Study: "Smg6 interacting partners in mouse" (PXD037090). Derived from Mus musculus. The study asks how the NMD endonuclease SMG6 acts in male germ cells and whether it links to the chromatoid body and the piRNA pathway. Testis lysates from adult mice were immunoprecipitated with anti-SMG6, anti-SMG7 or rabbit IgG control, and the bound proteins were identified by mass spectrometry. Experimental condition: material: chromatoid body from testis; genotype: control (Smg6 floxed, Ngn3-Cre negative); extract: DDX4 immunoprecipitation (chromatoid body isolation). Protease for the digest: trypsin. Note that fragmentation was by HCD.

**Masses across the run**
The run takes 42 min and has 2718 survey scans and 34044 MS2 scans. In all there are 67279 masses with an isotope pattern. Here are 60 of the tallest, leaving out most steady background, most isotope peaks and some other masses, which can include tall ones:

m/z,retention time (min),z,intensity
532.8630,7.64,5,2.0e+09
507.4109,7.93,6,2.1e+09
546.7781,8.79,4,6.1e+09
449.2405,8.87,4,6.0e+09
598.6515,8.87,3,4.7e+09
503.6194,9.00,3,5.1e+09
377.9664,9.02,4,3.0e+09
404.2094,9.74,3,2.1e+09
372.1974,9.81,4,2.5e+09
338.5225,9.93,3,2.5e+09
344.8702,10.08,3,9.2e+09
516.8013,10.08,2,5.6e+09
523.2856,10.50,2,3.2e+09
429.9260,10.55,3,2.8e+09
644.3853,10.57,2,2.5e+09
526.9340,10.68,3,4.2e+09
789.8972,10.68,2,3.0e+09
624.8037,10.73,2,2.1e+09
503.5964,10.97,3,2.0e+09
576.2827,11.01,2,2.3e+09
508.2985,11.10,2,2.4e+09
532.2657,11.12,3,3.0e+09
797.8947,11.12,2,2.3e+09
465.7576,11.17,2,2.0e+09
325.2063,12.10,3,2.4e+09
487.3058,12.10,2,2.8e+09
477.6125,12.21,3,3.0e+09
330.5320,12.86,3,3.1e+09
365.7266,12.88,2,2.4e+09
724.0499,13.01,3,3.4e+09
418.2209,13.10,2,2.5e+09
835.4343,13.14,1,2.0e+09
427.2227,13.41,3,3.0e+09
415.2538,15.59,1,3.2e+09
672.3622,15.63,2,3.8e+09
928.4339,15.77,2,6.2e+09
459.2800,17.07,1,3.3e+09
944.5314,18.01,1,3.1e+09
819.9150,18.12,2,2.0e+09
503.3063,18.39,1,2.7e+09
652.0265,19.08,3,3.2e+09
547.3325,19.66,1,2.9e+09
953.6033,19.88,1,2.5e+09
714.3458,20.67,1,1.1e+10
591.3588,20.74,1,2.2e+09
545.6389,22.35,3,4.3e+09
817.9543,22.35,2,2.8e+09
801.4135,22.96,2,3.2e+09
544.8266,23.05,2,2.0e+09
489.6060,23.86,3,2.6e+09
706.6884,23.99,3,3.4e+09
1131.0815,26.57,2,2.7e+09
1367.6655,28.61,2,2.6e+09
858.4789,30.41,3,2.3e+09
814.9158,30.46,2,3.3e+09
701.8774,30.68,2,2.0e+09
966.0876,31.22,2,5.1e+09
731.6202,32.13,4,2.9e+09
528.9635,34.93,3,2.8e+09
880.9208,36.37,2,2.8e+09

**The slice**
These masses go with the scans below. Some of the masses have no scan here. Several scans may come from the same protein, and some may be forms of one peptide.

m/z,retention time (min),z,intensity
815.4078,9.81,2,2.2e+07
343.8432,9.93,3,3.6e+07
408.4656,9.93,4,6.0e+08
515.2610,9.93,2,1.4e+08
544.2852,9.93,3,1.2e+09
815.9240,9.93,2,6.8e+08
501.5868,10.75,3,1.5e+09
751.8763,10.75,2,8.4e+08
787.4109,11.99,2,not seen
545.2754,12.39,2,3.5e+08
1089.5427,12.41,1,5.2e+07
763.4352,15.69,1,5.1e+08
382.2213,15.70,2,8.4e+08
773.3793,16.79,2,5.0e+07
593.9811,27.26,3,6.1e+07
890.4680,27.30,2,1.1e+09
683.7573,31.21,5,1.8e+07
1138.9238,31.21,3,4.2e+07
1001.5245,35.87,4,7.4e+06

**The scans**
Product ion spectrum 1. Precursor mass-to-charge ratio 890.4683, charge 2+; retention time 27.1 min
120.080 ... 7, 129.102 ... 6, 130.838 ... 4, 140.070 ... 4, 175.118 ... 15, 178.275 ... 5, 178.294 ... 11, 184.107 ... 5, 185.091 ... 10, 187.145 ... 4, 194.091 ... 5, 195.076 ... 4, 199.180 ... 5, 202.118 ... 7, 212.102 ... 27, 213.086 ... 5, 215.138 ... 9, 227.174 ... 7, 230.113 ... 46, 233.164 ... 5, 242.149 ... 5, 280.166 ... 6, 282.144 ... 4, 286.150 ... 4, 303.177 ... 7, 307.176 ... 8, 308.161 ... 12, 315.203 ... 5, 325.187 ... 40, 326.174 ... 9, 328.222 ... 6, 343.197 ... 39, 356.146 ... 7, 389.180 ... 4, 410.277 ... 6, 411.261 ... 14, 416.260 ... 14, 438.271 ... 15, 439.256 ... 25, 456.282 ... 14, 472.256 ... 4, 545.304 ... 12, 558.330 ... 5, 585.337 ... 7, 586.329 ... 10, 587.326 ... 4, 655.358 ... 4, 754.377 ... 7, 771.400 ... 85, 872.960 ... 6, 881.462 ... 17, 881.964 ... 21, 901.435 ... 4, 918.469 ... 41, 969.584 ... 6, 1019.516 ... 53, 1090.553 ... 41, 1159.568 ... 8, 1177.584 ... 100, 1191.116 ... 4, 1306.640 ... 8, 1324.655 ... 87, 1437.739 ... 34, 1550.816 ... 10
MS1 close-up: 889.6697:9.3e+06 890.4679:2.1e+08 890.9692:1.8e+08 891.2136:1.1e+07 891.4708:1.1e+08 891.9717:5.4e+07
Ranking:
- QTLLFSATFPEEIQR | firm, 99%
From: ATP-dependent RNA helicase DDX4 (Ddx4, Q61496)
Identified fragments: y10 = 1177.584 | y11 = 1324.655 | y6 = 771.400 | y8 = 1019.516 | b2 = 230.113 | y7 = 918.469 | y9 = 1090.553 | b3-H2O = 325.187 | b3 = 343.197 | y12 = 1437.739 | b2-H2O = 212.102 | b4-NH3 = 439.256 | p-H2O 2+ M+1 = 881.964 | p-H2O 2+ = 881.462 | y1 = 175.118 | b4-H2O = 438.271 | y3 = 416.260 | b4 = 456.282 | y4 = 545.304 | y13 = 1550.816 | b5-NH3 = 586.329 | int. TL = 215.138 | b3-NH3 = 326.174 | y11-H2O = 1306.640 | y10-H2O = 1159.568 | int. LL = 227.174 | y2 = 303.177 | int. PEE = 356.146 | b5-H2O = 585.337 | y6-NH3 = 754.377 | F immonium = 120.080 | a2 = 202.118 | int. TLL = 328.222 | int. LL-CO = 199.180 | b2-NH3 = 213.086 | int. IQ = 242.149 | a3 = 315.203 | y7-NH3 = 901.435 | y2-NH3 = 286.150 | int. TL-CO = 187.145

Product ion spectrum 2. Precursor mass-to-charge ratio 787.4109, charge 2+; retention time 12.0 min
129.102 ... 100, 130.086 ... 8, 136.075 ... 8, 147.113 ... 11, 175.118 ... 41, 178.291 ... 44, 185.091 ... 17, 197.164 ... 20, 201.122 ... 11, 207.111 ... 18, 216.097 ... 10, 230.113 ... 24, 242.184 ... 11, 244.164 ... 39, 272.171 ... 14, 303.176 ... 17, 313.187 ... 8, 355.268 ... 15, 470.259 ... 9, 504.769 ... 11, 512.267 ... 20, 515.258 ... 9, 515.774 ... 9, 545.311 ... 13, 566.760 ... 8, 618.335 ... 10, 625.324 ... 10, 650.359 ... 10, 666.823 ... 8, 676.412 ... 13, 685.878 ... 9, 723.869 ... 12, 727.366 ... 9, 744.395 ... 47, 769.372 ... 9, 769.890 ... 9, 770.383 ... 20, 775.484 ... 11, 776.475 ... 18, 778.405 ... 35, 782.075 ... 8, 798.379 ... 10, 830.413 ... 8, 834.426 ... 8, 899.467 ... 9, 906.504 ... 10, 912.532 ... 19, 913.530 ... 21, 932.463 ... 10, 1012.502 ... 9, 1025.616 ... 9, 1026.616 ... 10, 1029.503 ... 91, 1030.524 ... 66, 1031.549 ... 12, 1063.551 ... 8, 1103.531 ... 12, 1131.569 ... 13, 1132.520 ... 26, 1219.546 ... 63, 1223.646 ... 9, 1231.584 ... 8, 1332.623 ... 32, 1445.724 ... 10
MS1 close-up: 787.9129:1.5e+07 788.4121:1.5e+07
Ranking:
- KLISCPGMPSKEQR | firm, 99%
From: ATP-dependent RNA helicase DDX4 (Ddx4, Q61496)
Identified fragments: y9 = 1029.503 | y11 = 1219.546 | y6 = 744.395 | y1 = 175.118 | p-H2O 2+ = 778.405 | y12 = 1332.623 | y10 = 1132.520 | y2 = 303.176 | b3 = 355.268 | b5 = 545.311 | b2 = 242.184 | y13 = 1445.724 | b6-NH3 = 625.324 | y8 = 932.463 | y9 2+ = 515.258 | y9-NH3 = 1012.502 | y6-NH3 = 727.366 | y12 2+ = 666.823 | b8 = 830.413 | int. PSK = 313.187 | y10 2+ = 566.760

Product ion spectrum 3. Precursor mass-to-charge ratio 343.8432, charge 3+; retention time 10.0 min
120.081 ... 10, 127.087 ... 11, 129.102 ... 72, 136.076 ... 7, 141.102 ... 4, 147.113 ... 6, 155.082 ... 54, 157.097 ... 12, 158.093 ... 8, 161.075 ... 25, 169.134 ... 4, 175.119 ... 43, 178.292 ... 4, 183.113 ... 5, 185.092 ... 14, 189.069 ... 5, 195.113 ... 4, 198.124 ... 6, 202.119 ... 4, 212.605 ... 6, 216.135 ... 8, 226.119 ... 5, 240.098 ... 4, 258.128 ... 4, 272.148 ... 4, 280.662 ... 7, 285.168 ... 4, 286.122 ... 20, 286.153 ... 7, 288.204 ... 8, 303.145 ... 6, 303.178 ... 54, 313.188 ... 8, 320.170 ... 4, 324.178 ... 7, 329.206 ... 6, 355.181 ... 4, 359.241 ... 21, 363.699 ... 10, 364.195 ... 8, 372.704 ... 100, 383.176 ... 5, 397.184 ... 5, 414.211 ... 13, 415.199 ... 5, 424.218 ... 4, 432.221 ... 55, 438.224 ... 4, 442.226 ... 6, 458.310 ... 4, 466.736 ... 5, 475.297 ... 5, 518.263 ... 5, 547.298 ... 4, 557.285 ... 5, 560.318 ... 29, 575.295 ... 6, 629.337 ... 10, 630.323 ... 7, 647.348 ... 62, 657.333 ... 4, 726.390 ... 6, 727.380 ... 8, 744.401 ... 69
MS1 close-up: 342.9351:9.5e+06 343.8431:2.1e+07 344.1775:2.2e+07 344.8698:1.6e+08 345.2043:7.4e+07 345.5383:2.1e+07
Compared with scan 2, this peptide measures about 544.30 Da lighter. Recurring here: scan 2's y1, y2 and y6. Moved by the same mass: that scan's b8 to 286.122 (b3 here).
Ranking:
- PGMPSKEQR | firm, 99%
From: ATP-dependent RNA helicase DDX4 (Ddx4, Q61496)
Identified fragments: y6 2+ = 372.704 | y6 = 744.401 | y5 = 647.348 | y3 = 432.221 | y2 = 303.178 | b2 = 155.082 | y1 = 175.119 | y4 = 560.318 | int. GM-CO = 161.075 | b3 = 286.122 | int. PS = 185.092 | y3-H2O = 414.211 | int. PS-CO = 157.097 | a2 = 127.087 | y6-H2O 2+ = 363.699 | y5-H2O = 629.337 | y6-NH3 2+ = 364.195 | y6-NH3 = 727.380 | int. PSK = 313.188 | y1-NH3 = 158.093 | int. SK = 216.135 | y2-NH3 = 286.153 | y5 2+ = 324.178 | y4 2+ = 280.662 | y5-NH3 = 630.323 | int. SK-H2O = 198.124 | y6-H2O = 726.390 | int. GM = 189.069 | b4 = 383.176 | y8 2+ = 466.736 | a4 = 355.181 | y4-NH3 2+ = 272.148 | y7 2+ = 438.224 | a3 = 258.128 | y2-H2O = 285.168

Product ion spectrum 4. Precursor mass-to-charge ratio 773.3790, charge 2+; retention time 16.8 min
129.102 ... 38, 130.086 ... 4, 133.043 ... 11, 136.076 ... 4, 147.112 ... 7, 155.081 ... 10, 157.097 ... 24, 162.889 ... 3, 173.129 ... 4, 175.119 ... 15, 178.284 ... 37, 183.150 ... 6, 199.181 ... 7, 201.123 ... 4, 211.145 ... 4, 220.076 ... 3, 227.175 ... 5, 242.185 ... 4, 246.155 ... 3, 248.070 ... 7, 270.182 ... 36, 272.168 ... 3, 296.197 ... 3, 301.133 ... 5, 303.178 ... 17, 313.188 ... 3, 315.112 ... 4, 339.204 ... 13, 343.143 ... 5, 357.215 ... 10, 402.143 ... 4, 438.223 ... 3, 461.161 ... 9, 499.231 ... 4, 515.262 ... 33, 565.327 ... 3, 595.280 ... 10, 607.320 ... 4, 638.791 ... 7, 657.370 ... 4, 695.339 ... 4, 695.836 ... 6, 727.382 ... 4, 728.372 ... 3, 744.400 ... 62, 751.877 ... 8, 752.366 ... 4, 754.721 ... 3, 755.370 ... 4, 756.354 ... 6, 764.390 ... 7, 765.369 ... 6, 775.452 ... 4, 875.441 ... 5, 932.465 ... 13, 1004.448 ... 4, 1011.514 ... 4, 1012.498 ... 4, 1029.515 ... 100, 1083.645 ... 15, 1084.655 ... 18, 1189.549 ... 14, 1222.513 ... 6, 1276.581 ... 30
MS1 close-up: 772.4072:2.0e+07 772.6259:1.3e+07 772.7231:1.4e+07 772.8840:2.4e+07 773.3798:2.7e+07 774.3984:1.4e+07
Compared with scan 2, the neutral mass is about 28.06 Da lighter. Shared peaks include scan 2's y1, y2, y6, y8, y9 and y9 2+.
Ranking:
- [+43.0058]-LISC[+57.0215]PGMPSKEQR | good, 85%
From: ATP-dependent RNA helicase DDX4 (Ddx4, Q61496)
Identified fragments: y9 = 1029.515 | y6 = 744.400 | a1 = 129.102 | b2 = 270.182 | y9 2+ = 515.262 | y11 = 1276.581 | b1 = 157.097 | y2 = 303.178 | y1 = 175.119 | y10 = 1189.549 | b3-H2O = 339.204 | y8 = 932.465 | C(cam) immonium = 133.043 | y10 2+ = 595.280 | int. PG = 155.081 | b3 = 357.215 | int. SC[+57.0215] = 248.070 | y11 2+ = 638.791 | y7 = 875.441 | y6-NH3 = 727.382 | int. IS-CO = 173.129 | int. C[+57.0215]PG = 315.112 | b4-H2O = 499.231 | int. SC[+57.0215]PG = 402.143 | int. IS = 201.123 | a2 = 242.185 | y9-H2O = 1011.514 | y9-NH3 = 1012.498 | y12 2+ = 695.339 | int. PSK = 313.188 | y7 2+ = 438.223 | int. SC[+57.0215]-CO = 220.076

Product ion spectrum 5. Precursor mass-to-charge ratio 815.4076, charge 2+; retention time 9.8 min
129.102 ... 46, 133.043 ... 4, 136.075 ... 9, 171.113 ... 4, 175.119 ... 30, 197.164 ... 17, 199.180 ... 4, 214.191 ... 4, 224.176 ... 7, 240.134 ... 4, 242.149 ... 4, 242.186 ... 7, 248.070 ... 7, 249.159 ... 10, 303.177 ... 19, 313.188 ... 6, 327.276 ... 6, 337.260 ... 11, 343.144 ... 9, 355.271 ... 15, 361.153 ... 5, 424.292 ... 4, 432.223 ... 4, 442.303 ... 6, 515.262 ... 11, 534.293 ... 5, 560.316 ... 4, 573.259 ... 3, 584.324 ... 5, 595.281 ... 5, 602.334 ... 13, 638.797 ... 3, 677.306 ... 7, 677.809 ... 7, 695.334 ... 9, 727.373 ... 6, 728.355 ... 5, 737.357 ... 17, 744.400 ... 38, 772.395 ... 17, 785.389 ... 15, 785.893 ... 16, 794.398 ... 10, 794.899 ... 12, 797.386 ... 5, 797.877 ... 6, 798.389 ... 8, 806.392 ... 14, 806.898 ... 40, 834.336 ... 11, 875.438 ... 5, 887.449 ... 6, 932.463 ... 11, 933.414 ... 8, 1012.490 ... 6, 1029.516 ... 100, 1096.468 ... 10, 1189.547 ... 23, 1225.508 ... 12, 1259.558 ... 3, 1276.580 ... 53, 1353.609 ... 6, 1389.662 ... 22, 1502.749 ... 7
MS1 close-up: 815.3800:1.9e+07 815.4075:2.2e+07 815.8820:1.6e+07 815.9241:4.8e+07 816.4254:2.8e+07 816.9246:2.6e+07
Ranking: no confident match

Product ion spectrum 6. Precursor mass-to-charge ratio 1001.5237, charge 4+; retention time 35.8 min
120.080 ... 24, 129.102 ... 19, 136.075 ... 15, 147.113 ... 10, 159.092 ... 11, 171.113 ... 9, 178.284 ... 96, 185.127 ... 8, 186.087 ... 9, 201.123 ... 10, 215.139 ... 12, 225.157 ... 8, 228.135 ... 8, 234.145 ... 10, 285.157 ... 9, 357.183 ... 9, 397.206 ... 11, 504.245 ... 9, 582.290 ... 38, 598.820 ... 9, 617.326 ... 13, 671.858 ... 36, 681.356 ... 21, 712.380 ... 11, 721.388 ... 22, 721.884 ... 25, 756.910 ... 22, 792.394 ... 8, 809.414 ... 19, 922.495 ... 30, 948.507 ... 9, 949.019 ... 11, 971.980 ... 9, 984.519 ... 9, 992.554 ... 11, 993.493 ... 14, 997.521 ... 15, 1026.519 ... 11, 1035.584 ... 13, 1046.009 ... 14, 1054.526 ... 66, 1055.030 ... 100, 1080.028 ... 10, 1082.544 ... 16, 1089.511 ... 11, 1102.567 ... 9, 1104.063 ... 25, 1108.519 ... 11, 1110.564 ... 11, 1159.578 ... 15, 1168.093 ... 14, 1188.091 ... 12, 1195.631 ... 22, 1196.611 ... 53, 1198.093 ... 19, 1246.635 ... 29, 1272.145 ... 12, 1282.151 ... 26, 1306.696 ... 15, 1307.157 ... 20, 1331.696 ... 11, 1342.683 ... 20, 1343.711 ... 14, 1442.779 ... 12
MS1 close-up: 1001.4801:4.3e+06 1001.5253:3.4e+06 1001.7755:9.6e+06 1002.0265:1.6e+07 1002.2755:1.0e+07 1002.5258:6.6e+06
Ranking:
- LAGDFLKSSYLFVAVGQVGGAC[+57.0215]RDVQQTILQVGQYSK | firm, 99%
From: ATP-dependent RNA helicase DDX4 (Ddx4, Q61496)
Identified fragments: y19 2+ M+1 = 1055.030 | y19 2+ = 1054.526 | y22 2+ = 1196.611 | y5 = 582.290 | b12 2+ = 671.858 | y8 = 922.495 | y20 2+ = 1104.063 | b13 2+ M+1 = 721.884 | F immonium = 120.080 | b13 2+ = 721.388 | b11 = 1195.631 | b14 2+ = 756.910 | y6 = 681.356 | b12 = 1342.683 | y7 = 809.414 | y1-H2O = 129.102 | b10 = 1082.544 | y17 2+ = 997.521 | Y immonium = 136.075 | y21-NH3 2+ = 1159.578 | y19-NH3 2+ = 1046.009 | y21 2+ = 1168.093 | b6 = 617.326 | y9 = 1035.584 | int. TI = 215.139 | y22-NH3 2+ = 1188.091 | y3 = 397.206 | b13-H2O 2+ = 712.380 | y2 = 234.145 | y1 = 147.113 | int. VGQ = 285.157 | b4 = 357.183 | b5 = 504.245 | int. VA = 171.113 | b18 2+ = 948.507 | int. GQ = 186.087 | y7-NH3 = 792.394 | b2 = 185.127 | int. QV = 228.135

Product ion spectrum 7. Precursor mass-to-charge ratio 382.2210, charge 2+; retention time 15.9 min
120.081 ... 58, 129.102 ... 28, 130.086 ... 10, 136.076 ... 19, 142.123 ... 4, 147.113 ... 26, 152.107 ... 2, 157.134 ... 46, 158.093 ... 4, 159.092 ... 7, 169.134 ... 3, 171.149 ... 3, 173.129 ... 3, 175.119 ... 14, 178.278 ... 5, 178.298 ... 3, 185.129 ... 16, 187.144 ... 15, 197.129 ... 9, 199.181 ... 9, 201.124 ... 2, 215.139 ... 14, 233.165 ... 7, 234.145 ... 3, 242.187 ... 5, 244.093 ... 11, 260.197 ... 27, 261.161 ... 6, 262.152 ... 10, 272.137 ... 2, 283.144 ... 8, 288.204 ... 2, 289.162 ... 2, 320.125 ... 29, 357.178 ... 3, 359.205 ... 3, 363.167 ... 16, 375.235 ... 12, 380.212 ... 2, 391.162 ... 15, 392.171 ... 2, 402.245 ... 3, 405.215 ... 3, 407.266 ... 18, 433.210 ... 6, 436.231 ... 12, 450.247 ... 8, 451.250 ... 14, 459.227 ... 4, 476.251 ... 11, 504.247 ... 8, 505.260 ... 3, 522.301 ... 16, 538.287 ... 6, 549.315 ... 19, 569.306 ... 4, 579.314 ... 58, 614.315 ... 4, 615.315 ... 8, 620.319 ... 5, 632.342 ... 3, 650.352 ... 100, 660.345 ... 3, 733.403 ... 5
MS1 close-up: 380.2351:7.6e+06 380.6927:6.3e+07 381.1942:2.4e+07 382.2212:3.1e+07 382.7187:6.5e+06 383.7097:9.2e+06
Against scan 6, this peptide measures about 3239.64 Da lighter. The peaks in common include scan 6's b2, b4, b5 and y1.
Ranking:
- LAGDFLK | firm, 99%
From: ATP-dependent RNA helicase DDX4 (Ddx4, Q61496)
Identified fragments: y6 = 650.352 | y5 = 579.314 | F immonium = 120.081 | a2 = 157.134 | int. GDF = 320.125 | y1-H2O = 129.102 | y2 = 260.197 | y1 = 147.113 | y3 = 407.266 | b2 = 185.129 | int. AGDF = 391.162 | int. AGD = 244.093 | a5 = 476.251 | y1-NH3 = 130.086 | b5 = 504.247 | int. FL-CO = 233.165 | int. GDFL = 433.210 | int. FL = 261.161 | y2-H2O = 242.187 | y6-H2O = 632.342 | b4 = 357.178

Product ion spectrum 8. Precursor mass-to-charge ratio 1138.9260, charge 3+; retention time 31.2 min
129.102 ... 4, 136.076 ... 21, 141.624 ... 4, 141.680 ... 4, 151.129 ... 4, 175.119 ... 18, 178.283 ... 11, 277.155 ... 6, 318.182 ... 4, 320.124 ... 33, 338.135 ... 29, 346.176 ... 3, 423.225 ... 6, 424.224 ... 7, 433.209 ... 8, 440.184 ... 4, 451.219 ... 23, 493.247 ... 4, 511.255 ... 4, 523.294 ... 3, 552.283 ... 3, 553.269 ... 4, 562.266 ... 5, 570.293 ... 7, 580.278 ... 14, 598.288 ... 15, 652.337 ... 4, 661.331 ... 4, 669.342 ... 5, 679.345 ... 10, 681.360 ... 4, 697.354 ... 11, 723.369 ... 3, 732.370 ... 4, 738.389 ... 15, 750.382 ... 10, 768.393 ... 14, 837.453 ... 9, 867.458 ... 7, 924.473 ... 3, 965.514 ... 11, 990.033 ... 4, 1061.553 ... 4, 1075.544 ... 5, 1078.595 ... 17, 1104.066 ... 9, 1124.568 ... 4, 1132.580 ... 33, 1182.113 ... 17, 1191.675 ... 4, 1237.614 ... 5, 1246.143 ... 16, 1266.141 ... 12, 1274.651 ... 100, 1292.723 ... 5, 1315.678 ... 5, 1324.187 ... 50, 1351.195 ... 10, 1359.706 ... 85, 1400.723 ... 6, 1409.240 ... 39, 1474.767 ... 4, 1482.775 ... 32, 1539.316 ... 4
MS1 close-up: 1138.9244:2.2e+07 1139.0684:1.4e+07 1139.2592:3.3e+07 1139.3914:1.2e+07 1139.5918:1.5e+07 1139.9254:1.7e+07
Ranking:
- SSYLFVAVGQVGGAC[+57.0215]RDVQQTILQVGQYSKR | firm, 99%
From: ATP-dependent RNA helicase DDX4 (Ddx4, Q61496)
Identified fragments: y23 2+ = 1274.651 | y25 2+ = 1359.706 | y24 2+ = 1324.187 | y26 2+ = 1409.240 | b3-H2O = 320.124 | y20 2+ = 1132.580 | y27 2+ = 1482.775 | b3 = 338.135 | b4 = 451.219 | Y immonium = 136.076 | y1 = 175.119 | y9 = 1078.595 | y21 2+ = 1182.113 | y22 2+ = 1246.143 | b5 = 598.288 | y6 = 738.389 | b5-H2O = 580.278 | b7 = 768.393 | y23-NH3 2+ = 1266.141 | b6 = 697.354 | y8 = 965.514 | y25-NH3 2+ = 1351.195 | b7-H2O = 750.382 | b6-H2O = 679.345 | y7 = 837.453 | y19 2+ = 1104.066 | b4-H2O = 433.209 | a5 = 570.293 | int. YLF = 424.224 | b8 = 867.458 | a4 = 423.225 | y4 2+ = 277.155 | y26-NH3 2+ = 1400.723 | y11 = 1292.723 | y24-NH3 2+ = 1315.678 | y10 = 1191.675 | y28 2+ = 1539.316 | y5 = 681.360 | int. FVA = 318.182 | int. SYLF = 511.255 | b9 = 924.473

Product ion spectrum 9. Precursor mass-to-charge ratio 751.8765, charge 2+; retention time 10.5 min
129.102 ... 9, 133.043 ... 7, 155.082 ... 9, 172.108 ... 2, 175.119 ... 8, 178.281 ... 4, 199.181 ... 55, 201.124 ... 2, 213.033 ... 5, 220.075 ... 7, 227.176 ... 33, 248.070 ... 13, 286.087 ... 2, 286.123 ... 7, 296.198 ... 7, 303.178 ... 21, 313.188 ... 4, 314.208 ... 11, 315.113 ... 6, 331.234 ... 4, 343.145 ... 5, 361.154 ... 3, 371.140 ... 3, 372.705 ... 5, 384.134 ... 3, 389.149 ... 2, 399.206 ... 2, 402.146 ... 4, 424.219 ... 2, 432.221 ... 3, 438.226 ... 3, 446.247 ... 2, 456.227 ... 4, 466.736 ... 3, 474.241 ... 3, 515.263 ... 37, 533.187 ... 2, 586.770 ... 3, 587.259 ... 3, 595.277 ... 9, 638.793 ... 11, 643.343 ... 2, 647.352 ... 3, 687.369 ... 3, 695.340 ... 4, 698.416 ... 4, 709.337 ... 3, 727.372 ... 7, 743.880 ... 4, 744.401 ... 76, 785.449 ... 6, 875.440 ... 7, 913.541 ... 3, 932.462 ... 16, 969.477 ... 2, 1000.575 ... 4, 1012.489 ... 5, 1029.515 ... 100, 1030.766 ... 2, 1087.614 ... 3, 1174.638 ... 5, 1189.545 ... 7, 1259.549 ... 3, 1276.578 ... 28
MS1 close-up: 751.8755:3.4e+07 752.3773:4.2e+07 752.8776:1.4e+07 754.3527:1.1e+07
Relative to scan 4, the neutral mass is about 43.01 Da lighter. Recurring here: that scan's y8, y9, y9 2+, y10, y10 2+, y11, y11 2+ and y12 2+. Shifted by that mass: scan 4's b2 to 227.176, b3 to 314.208.
Ranking:
- LISC[+57.0215]PGMPSKEQR | firm, 99%
From: ATP-dependent RNA helicase DDX4 (Ddx4, Q61496)
Identified fragments: y9 = 1029.515 | y6 = 744.401 | a2 = 199.181 | y9 2+ = 515.263 | b2 = 227.176 | y11 = 1276.578 | y2 = 303.178 | y8 = 932.462 | int. SC[+57.0215] = 248.070 | y11 2+ = 638.793 | b3 = 314.208 | y10 2+ = 595.277 | int. PG = 155.082 | y1 = 175.119 | int. SC[+57.0215]-CO = 220.075 | C(cam) immonium = 133.043 | b3-H2O = 296.198 | int. PGM = 286.123 | y6-NH3 = 727.372 | y10 = 1189.545 | y7 = 875.440 | int. C[+57.0215]PG = 315.113 | y9-NH3 = 1012.489 | int. ISC[+57.0215]-H2O = 343.145 | y6 2+ = 372.705 | int. SC[+57.0215]PG = 402.146 | int. PSK = 313.188 | b4-H2O = 456.227 | y12 2+ = 695.340 | b4 = 474.241 | y3 = 432.221 | y7 2+ = 438.226 | y5 = 647.352 | y10-NH3 2+ = 586.770 | int. ISC[+57.0215] = 361.154 | y8 2+ = 466.736 | y11-NH3 = 1259.549 | int. IS = 201.124 | a4 = 446.247

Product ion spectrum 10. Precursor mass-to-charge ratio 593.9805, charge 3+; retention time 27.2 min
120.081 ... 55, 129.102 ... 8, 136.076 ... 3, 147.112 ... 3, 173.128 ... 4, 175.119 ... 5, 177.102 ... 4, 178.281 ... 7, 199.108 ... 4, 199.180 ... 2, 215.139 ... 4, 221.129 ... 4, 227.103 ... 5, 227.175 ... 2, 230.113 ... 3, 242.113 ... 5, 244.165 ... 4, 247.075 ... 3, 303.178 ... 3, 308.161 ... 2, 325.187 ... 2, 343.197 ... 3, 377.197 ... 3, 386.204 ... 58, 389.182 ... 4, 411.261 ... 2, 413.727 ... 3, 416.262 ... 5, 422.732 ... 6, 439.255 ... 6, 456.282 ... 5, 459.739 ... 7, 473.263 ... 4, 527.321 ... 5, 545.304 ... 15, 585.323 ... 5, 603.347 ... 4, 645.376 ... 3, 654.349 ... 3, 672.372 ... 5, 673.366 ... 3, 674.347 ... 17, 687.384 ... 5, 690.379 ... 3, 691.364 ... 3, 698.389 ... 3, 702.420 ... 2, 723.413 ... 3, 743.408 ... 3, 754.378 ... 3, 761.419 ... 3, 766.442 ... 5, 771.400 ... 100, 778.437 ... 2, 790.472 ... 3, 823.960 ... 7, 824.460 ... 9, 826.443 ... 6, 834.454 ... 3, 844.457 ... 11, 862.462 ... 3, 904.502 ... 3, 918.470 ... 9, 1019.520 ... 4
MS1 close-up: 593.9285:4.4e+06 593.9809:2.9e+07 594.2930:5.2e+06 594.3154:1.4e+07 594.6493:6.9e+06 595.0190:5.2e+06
Same neutral mass as scan 1, in a different charge state and at about the same time. The peaks in common include that scan's b4, y1, y2, y3, y4, y6, y7 and y8.
Ranking:
- QTLLFSATFPEEIQR | firm, 99%
From: ATP-dependent RNA helicase DDX4 (Ddx4, Q61496)
Identified fragments: y6 = 771.400 | y6 2+ = 386.204 | F immonium = 120.081 | y5 = 674.347 | y4 = 545.304 | b8-H2O = 844.457 | y7 = 918.470 | y7 2+ = 459.739 | y14 2+ = 826.443 | b4-NH3 = 439.255 | y1 = 175.119 | y3 = 416.262 | b6-H2O = 672.372 | int. PE = 227.103 | b4 = 456.282 | b5 = 603.347 | y8 = 1019.520 | int. TL = 215.139 | int. PE-CO = 199.108 | b7-H2O = 743.408 | b3 = 343.197 | y2 = 303.178 | y6-NH3 = 754.378 | b2 = 230.113 | b8 = 862.462 | b7 = 761.419 | b6 = 690.379 | y6-H2O 2+ = 377.197 | b3-H2O = 325.187 | int. LL-CO = 199.180 | int. LL = 227.175

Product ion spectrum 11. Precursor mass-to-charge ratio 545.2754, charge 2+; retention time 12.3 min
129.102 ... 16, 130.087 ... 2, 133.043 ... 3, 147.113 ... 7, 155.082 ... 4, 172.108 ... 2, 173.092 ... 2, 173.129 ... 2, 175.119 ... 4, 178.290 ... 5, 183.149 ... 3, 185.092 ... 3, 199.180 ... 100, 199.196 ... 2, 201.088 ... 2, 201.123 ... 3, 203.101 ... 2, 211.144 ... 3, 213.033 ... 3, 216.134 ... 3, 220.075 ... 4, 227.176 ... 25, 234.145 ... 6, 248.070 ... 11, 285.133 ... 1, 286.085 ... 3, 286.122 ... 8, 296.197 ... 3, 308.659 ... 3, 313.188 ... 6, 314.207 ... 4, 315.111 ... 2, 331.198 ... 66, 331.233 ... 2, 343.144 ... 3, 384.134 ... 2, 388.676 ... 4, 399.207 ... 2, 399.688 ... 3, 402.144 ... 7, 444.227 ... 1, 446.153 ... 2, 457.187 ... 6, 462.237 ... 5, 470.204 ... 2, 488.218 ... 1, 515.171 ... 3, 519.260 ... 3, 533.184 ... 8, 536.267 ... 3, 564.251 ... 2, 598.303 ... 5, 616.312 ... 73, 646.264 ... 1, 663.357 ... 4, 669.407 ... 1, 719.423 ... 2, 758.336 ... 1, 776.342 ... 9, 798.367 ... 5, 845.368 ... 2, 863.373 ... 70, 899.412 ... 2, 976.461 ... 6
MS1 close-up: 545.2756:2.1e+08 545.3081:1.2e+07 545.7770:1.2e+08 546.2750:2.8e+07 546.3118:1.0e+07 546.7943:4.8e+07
Relative to scan 9, this peptide measures about 413.20 Da lighter. The peaks in common include that scan's b2 and b3. Moved by the same mass: scan 9's y5 to 234.145 (y2 here), y6 to 331.198 (y3 here), y7 to 462.237 (y4 here), y8 to 519.260 (y5 here), y9 to 616.312 (y6 here).
Ranking:
- LISC[+57.0215]PGMPSK | firm, 99%
From: ATP-dependent RNA helicase DDX4 (Ddx4, Q61496)
Identified fragments: a2 = 199.180 | y6 = 616.312 | y8 = 863.373 | y3 = 331.198 | b2 = 227.176 | y1-H2O = 129.102 | int. SC[+57.0215] = 248.070 | y7 = 776.342 | int. PGM = 286.122 | y1 = 147.113 | int. SC[+57.0215]PG = 402.144 | y2 = 234.145 | y9 = 976.461 | y3-H2O = 313.188 | y4 = 462.237 | y6-H2O = 598.303 | int. PG = 155.082 | b3 = 314.207 | int. SC[+57.0215]-CO = 220.075 | y7 2+ = 388.676 | y5 = 519.260 | int. IS = 201.123 | y6 2+ = 308.659 | C(cam) immonium = 133.043 | p-H2O 2+ = 536.267 | int. PS = 185.092 | y2-H2O = 216.134 | b3-H2O = 296.197 | int. C[+57.0215]PGM = 446.153 | int. C[+57.0215]PG = 315.111 | int. PGMPS = 470.204 | int. IS-CO = 173.129 | y1-NH3 = 130.087 | y8-H2O = 845.368 | y4-H2O = 444.227 | y7-H2O = 758.336

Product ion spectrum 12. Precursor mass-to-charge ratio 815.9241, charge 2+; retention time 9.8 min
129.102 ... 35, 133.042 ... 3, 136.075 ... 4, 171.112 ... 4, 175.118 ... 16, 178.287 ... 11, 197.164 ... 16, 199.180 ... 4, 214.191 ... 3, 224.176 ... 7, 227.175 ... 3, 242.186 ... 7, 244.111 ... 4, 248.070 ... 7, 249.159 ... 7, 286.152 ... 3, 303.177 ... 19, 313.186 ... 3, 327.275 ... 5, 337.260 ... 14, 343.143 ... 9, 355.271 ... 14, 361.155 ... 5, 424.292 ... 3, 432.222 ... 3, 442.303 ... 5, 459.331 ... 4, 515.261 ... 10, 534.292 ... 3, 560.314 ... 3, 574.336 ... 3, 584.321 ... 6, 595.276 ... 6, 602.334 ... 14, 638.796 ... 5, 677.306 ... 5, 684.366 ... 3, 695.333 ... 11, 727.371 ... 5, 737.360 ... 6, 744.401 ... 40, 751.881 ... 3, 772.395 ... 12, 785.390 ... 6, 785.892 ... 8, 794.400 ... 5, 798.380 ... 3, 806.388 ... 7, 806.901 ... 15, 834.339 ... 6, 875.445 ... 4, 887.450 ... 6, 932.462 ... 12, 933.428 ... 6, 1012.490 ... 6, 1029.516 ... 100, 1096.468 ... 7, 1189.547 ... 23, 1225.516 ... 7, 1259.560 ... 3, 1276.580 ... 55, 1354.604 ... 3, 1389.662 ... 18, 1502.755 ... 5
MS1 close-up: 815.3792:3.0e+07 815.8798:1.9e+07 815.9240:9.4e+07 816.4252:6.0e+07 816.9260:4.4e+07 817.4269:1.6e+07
Compared with scan 2, the neutral mass is about 57.03 Da heavier. The peaks in common include that scan's b2, b3, y1, y2, y6, y8, y9 and y9 2+. Shifted by that mass, divided by the ion's charge: that scan's b5 to 602.334, b8 to 887.450, y10 to 1189.547, y10 2+ to 595.276, y11 to 1276.580.
Ranking:
- KLISC[+57.0215]PGMPSKEQR | firm, 99%
From: ATP-dependent RNA helicase DDX4 (Ddx4, Q61496)
Identified fragments: y9 = 1029.516 | y11 = 1276.580 | y6 = 744.401 | y10 = 1189.547 | y2 = 303.177 | y12 = 1389.662 | y1 = 175.118 | b3 = 355.271 | b5 = 602.334 | b3-H2O = 337.260 | y8 = 932.462 | y12 2+ = 695.333 | y9 2+ = 515.261 | int. ISC[+57.0215]-H2O = 343.143 | int. SC[+57.0215] = 248.070 | b2 = 242.186 | b2-H2O = 224.176 | b8 = 887.450 | y9-NH3 = 1012.490 | b5-H2O = 584.321 | y10 2+ = 595.276 | y6-NH3 = 727.371 | y13 = 1502.755 | int. ISC[+57.0215] = 361.155 | a3 = 327.275 | b4 = 442.303 | y11 2+ = 638.796 | int. LI-CO = 199.180 | y7 = 875.445 | b4-H2O = 424.292 | y13 2+ = 751.881 | a2 = 214.191 | C(cam) immonium = 133.042 | y11-NH3 = 1259.560 | int. PSK = 313.186 | int. LI = 227.175 | a5 = 574.336 | y2-NH3 = 286.152 | y4 = 560.314 | y3 = 432.222

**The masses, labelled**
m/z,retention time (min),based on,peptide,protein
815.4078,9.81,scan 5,unknown,-
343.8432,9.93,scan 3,PGMPSKEQR,Ddx4
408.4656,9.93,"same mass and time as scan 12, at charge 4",KLISC[+57.0215]PGMPSKEQR,Ddx4
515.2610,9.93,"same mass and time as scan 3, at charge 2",PGMPSKEQR,Ddx4
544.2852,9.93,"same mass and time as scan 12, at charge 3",KLISC[+57.0215]PGMPSKEQR,Ddx4
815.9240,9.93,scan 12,KLISC[+57.0215]PGMPSKEQR,Ddx4
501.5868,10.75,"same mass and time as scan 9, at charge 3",LISC[+57.0215]PGMPSKEQR,Ddx4
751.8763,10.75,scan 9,LISC[+57.0215]PGMPSKEQR,Ddx4
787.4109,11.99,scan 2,KLISCPGMPSKEQR,Ddx4
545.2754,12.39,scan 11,LISC[+57.0215]PGMPSK,Ddx4
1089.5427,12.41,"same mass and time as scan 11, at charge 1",LISC[+57.0215]PGMPSK,Ddx4
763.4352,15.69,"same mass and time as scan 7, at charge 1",LAGDFLK,Ddx4
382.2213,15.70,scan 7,LAGDFLK,Ddx4
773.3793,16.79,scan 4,[+43.0058]-LISC[+57.0215]PGMPSKEQR,Ddx4
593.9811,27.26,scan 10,QTLLFSATFPEEIQR,Ddx4
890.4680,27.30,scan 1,QTLLFSATFPEEIQR,Ddx4
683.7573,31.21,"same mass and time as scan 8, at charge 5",SSYLFVAVGQVGGAC[+57.0215]RDVQQTILQVGQYSKR,Ddx4
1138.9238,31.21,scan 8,SSYLFVAVGQVGGAC[+57.0215]RDVQQTILQVGQYSKR,Ddx4
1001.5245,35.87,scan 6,LAGDFLKSSYLFVAVGQVGGAC[+57.0215]RDVQQTILQVGQYSK,Ddx4

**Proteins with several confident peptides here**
- Scans 1, 2, 3, 4, 6, 7, 8, 9, 10, 11 and 12: 8 peptides of ATP-dependent RNA helicase DDX4 (Ddx4, Q61496). These scans cover residues 435-501 of its 702 residues.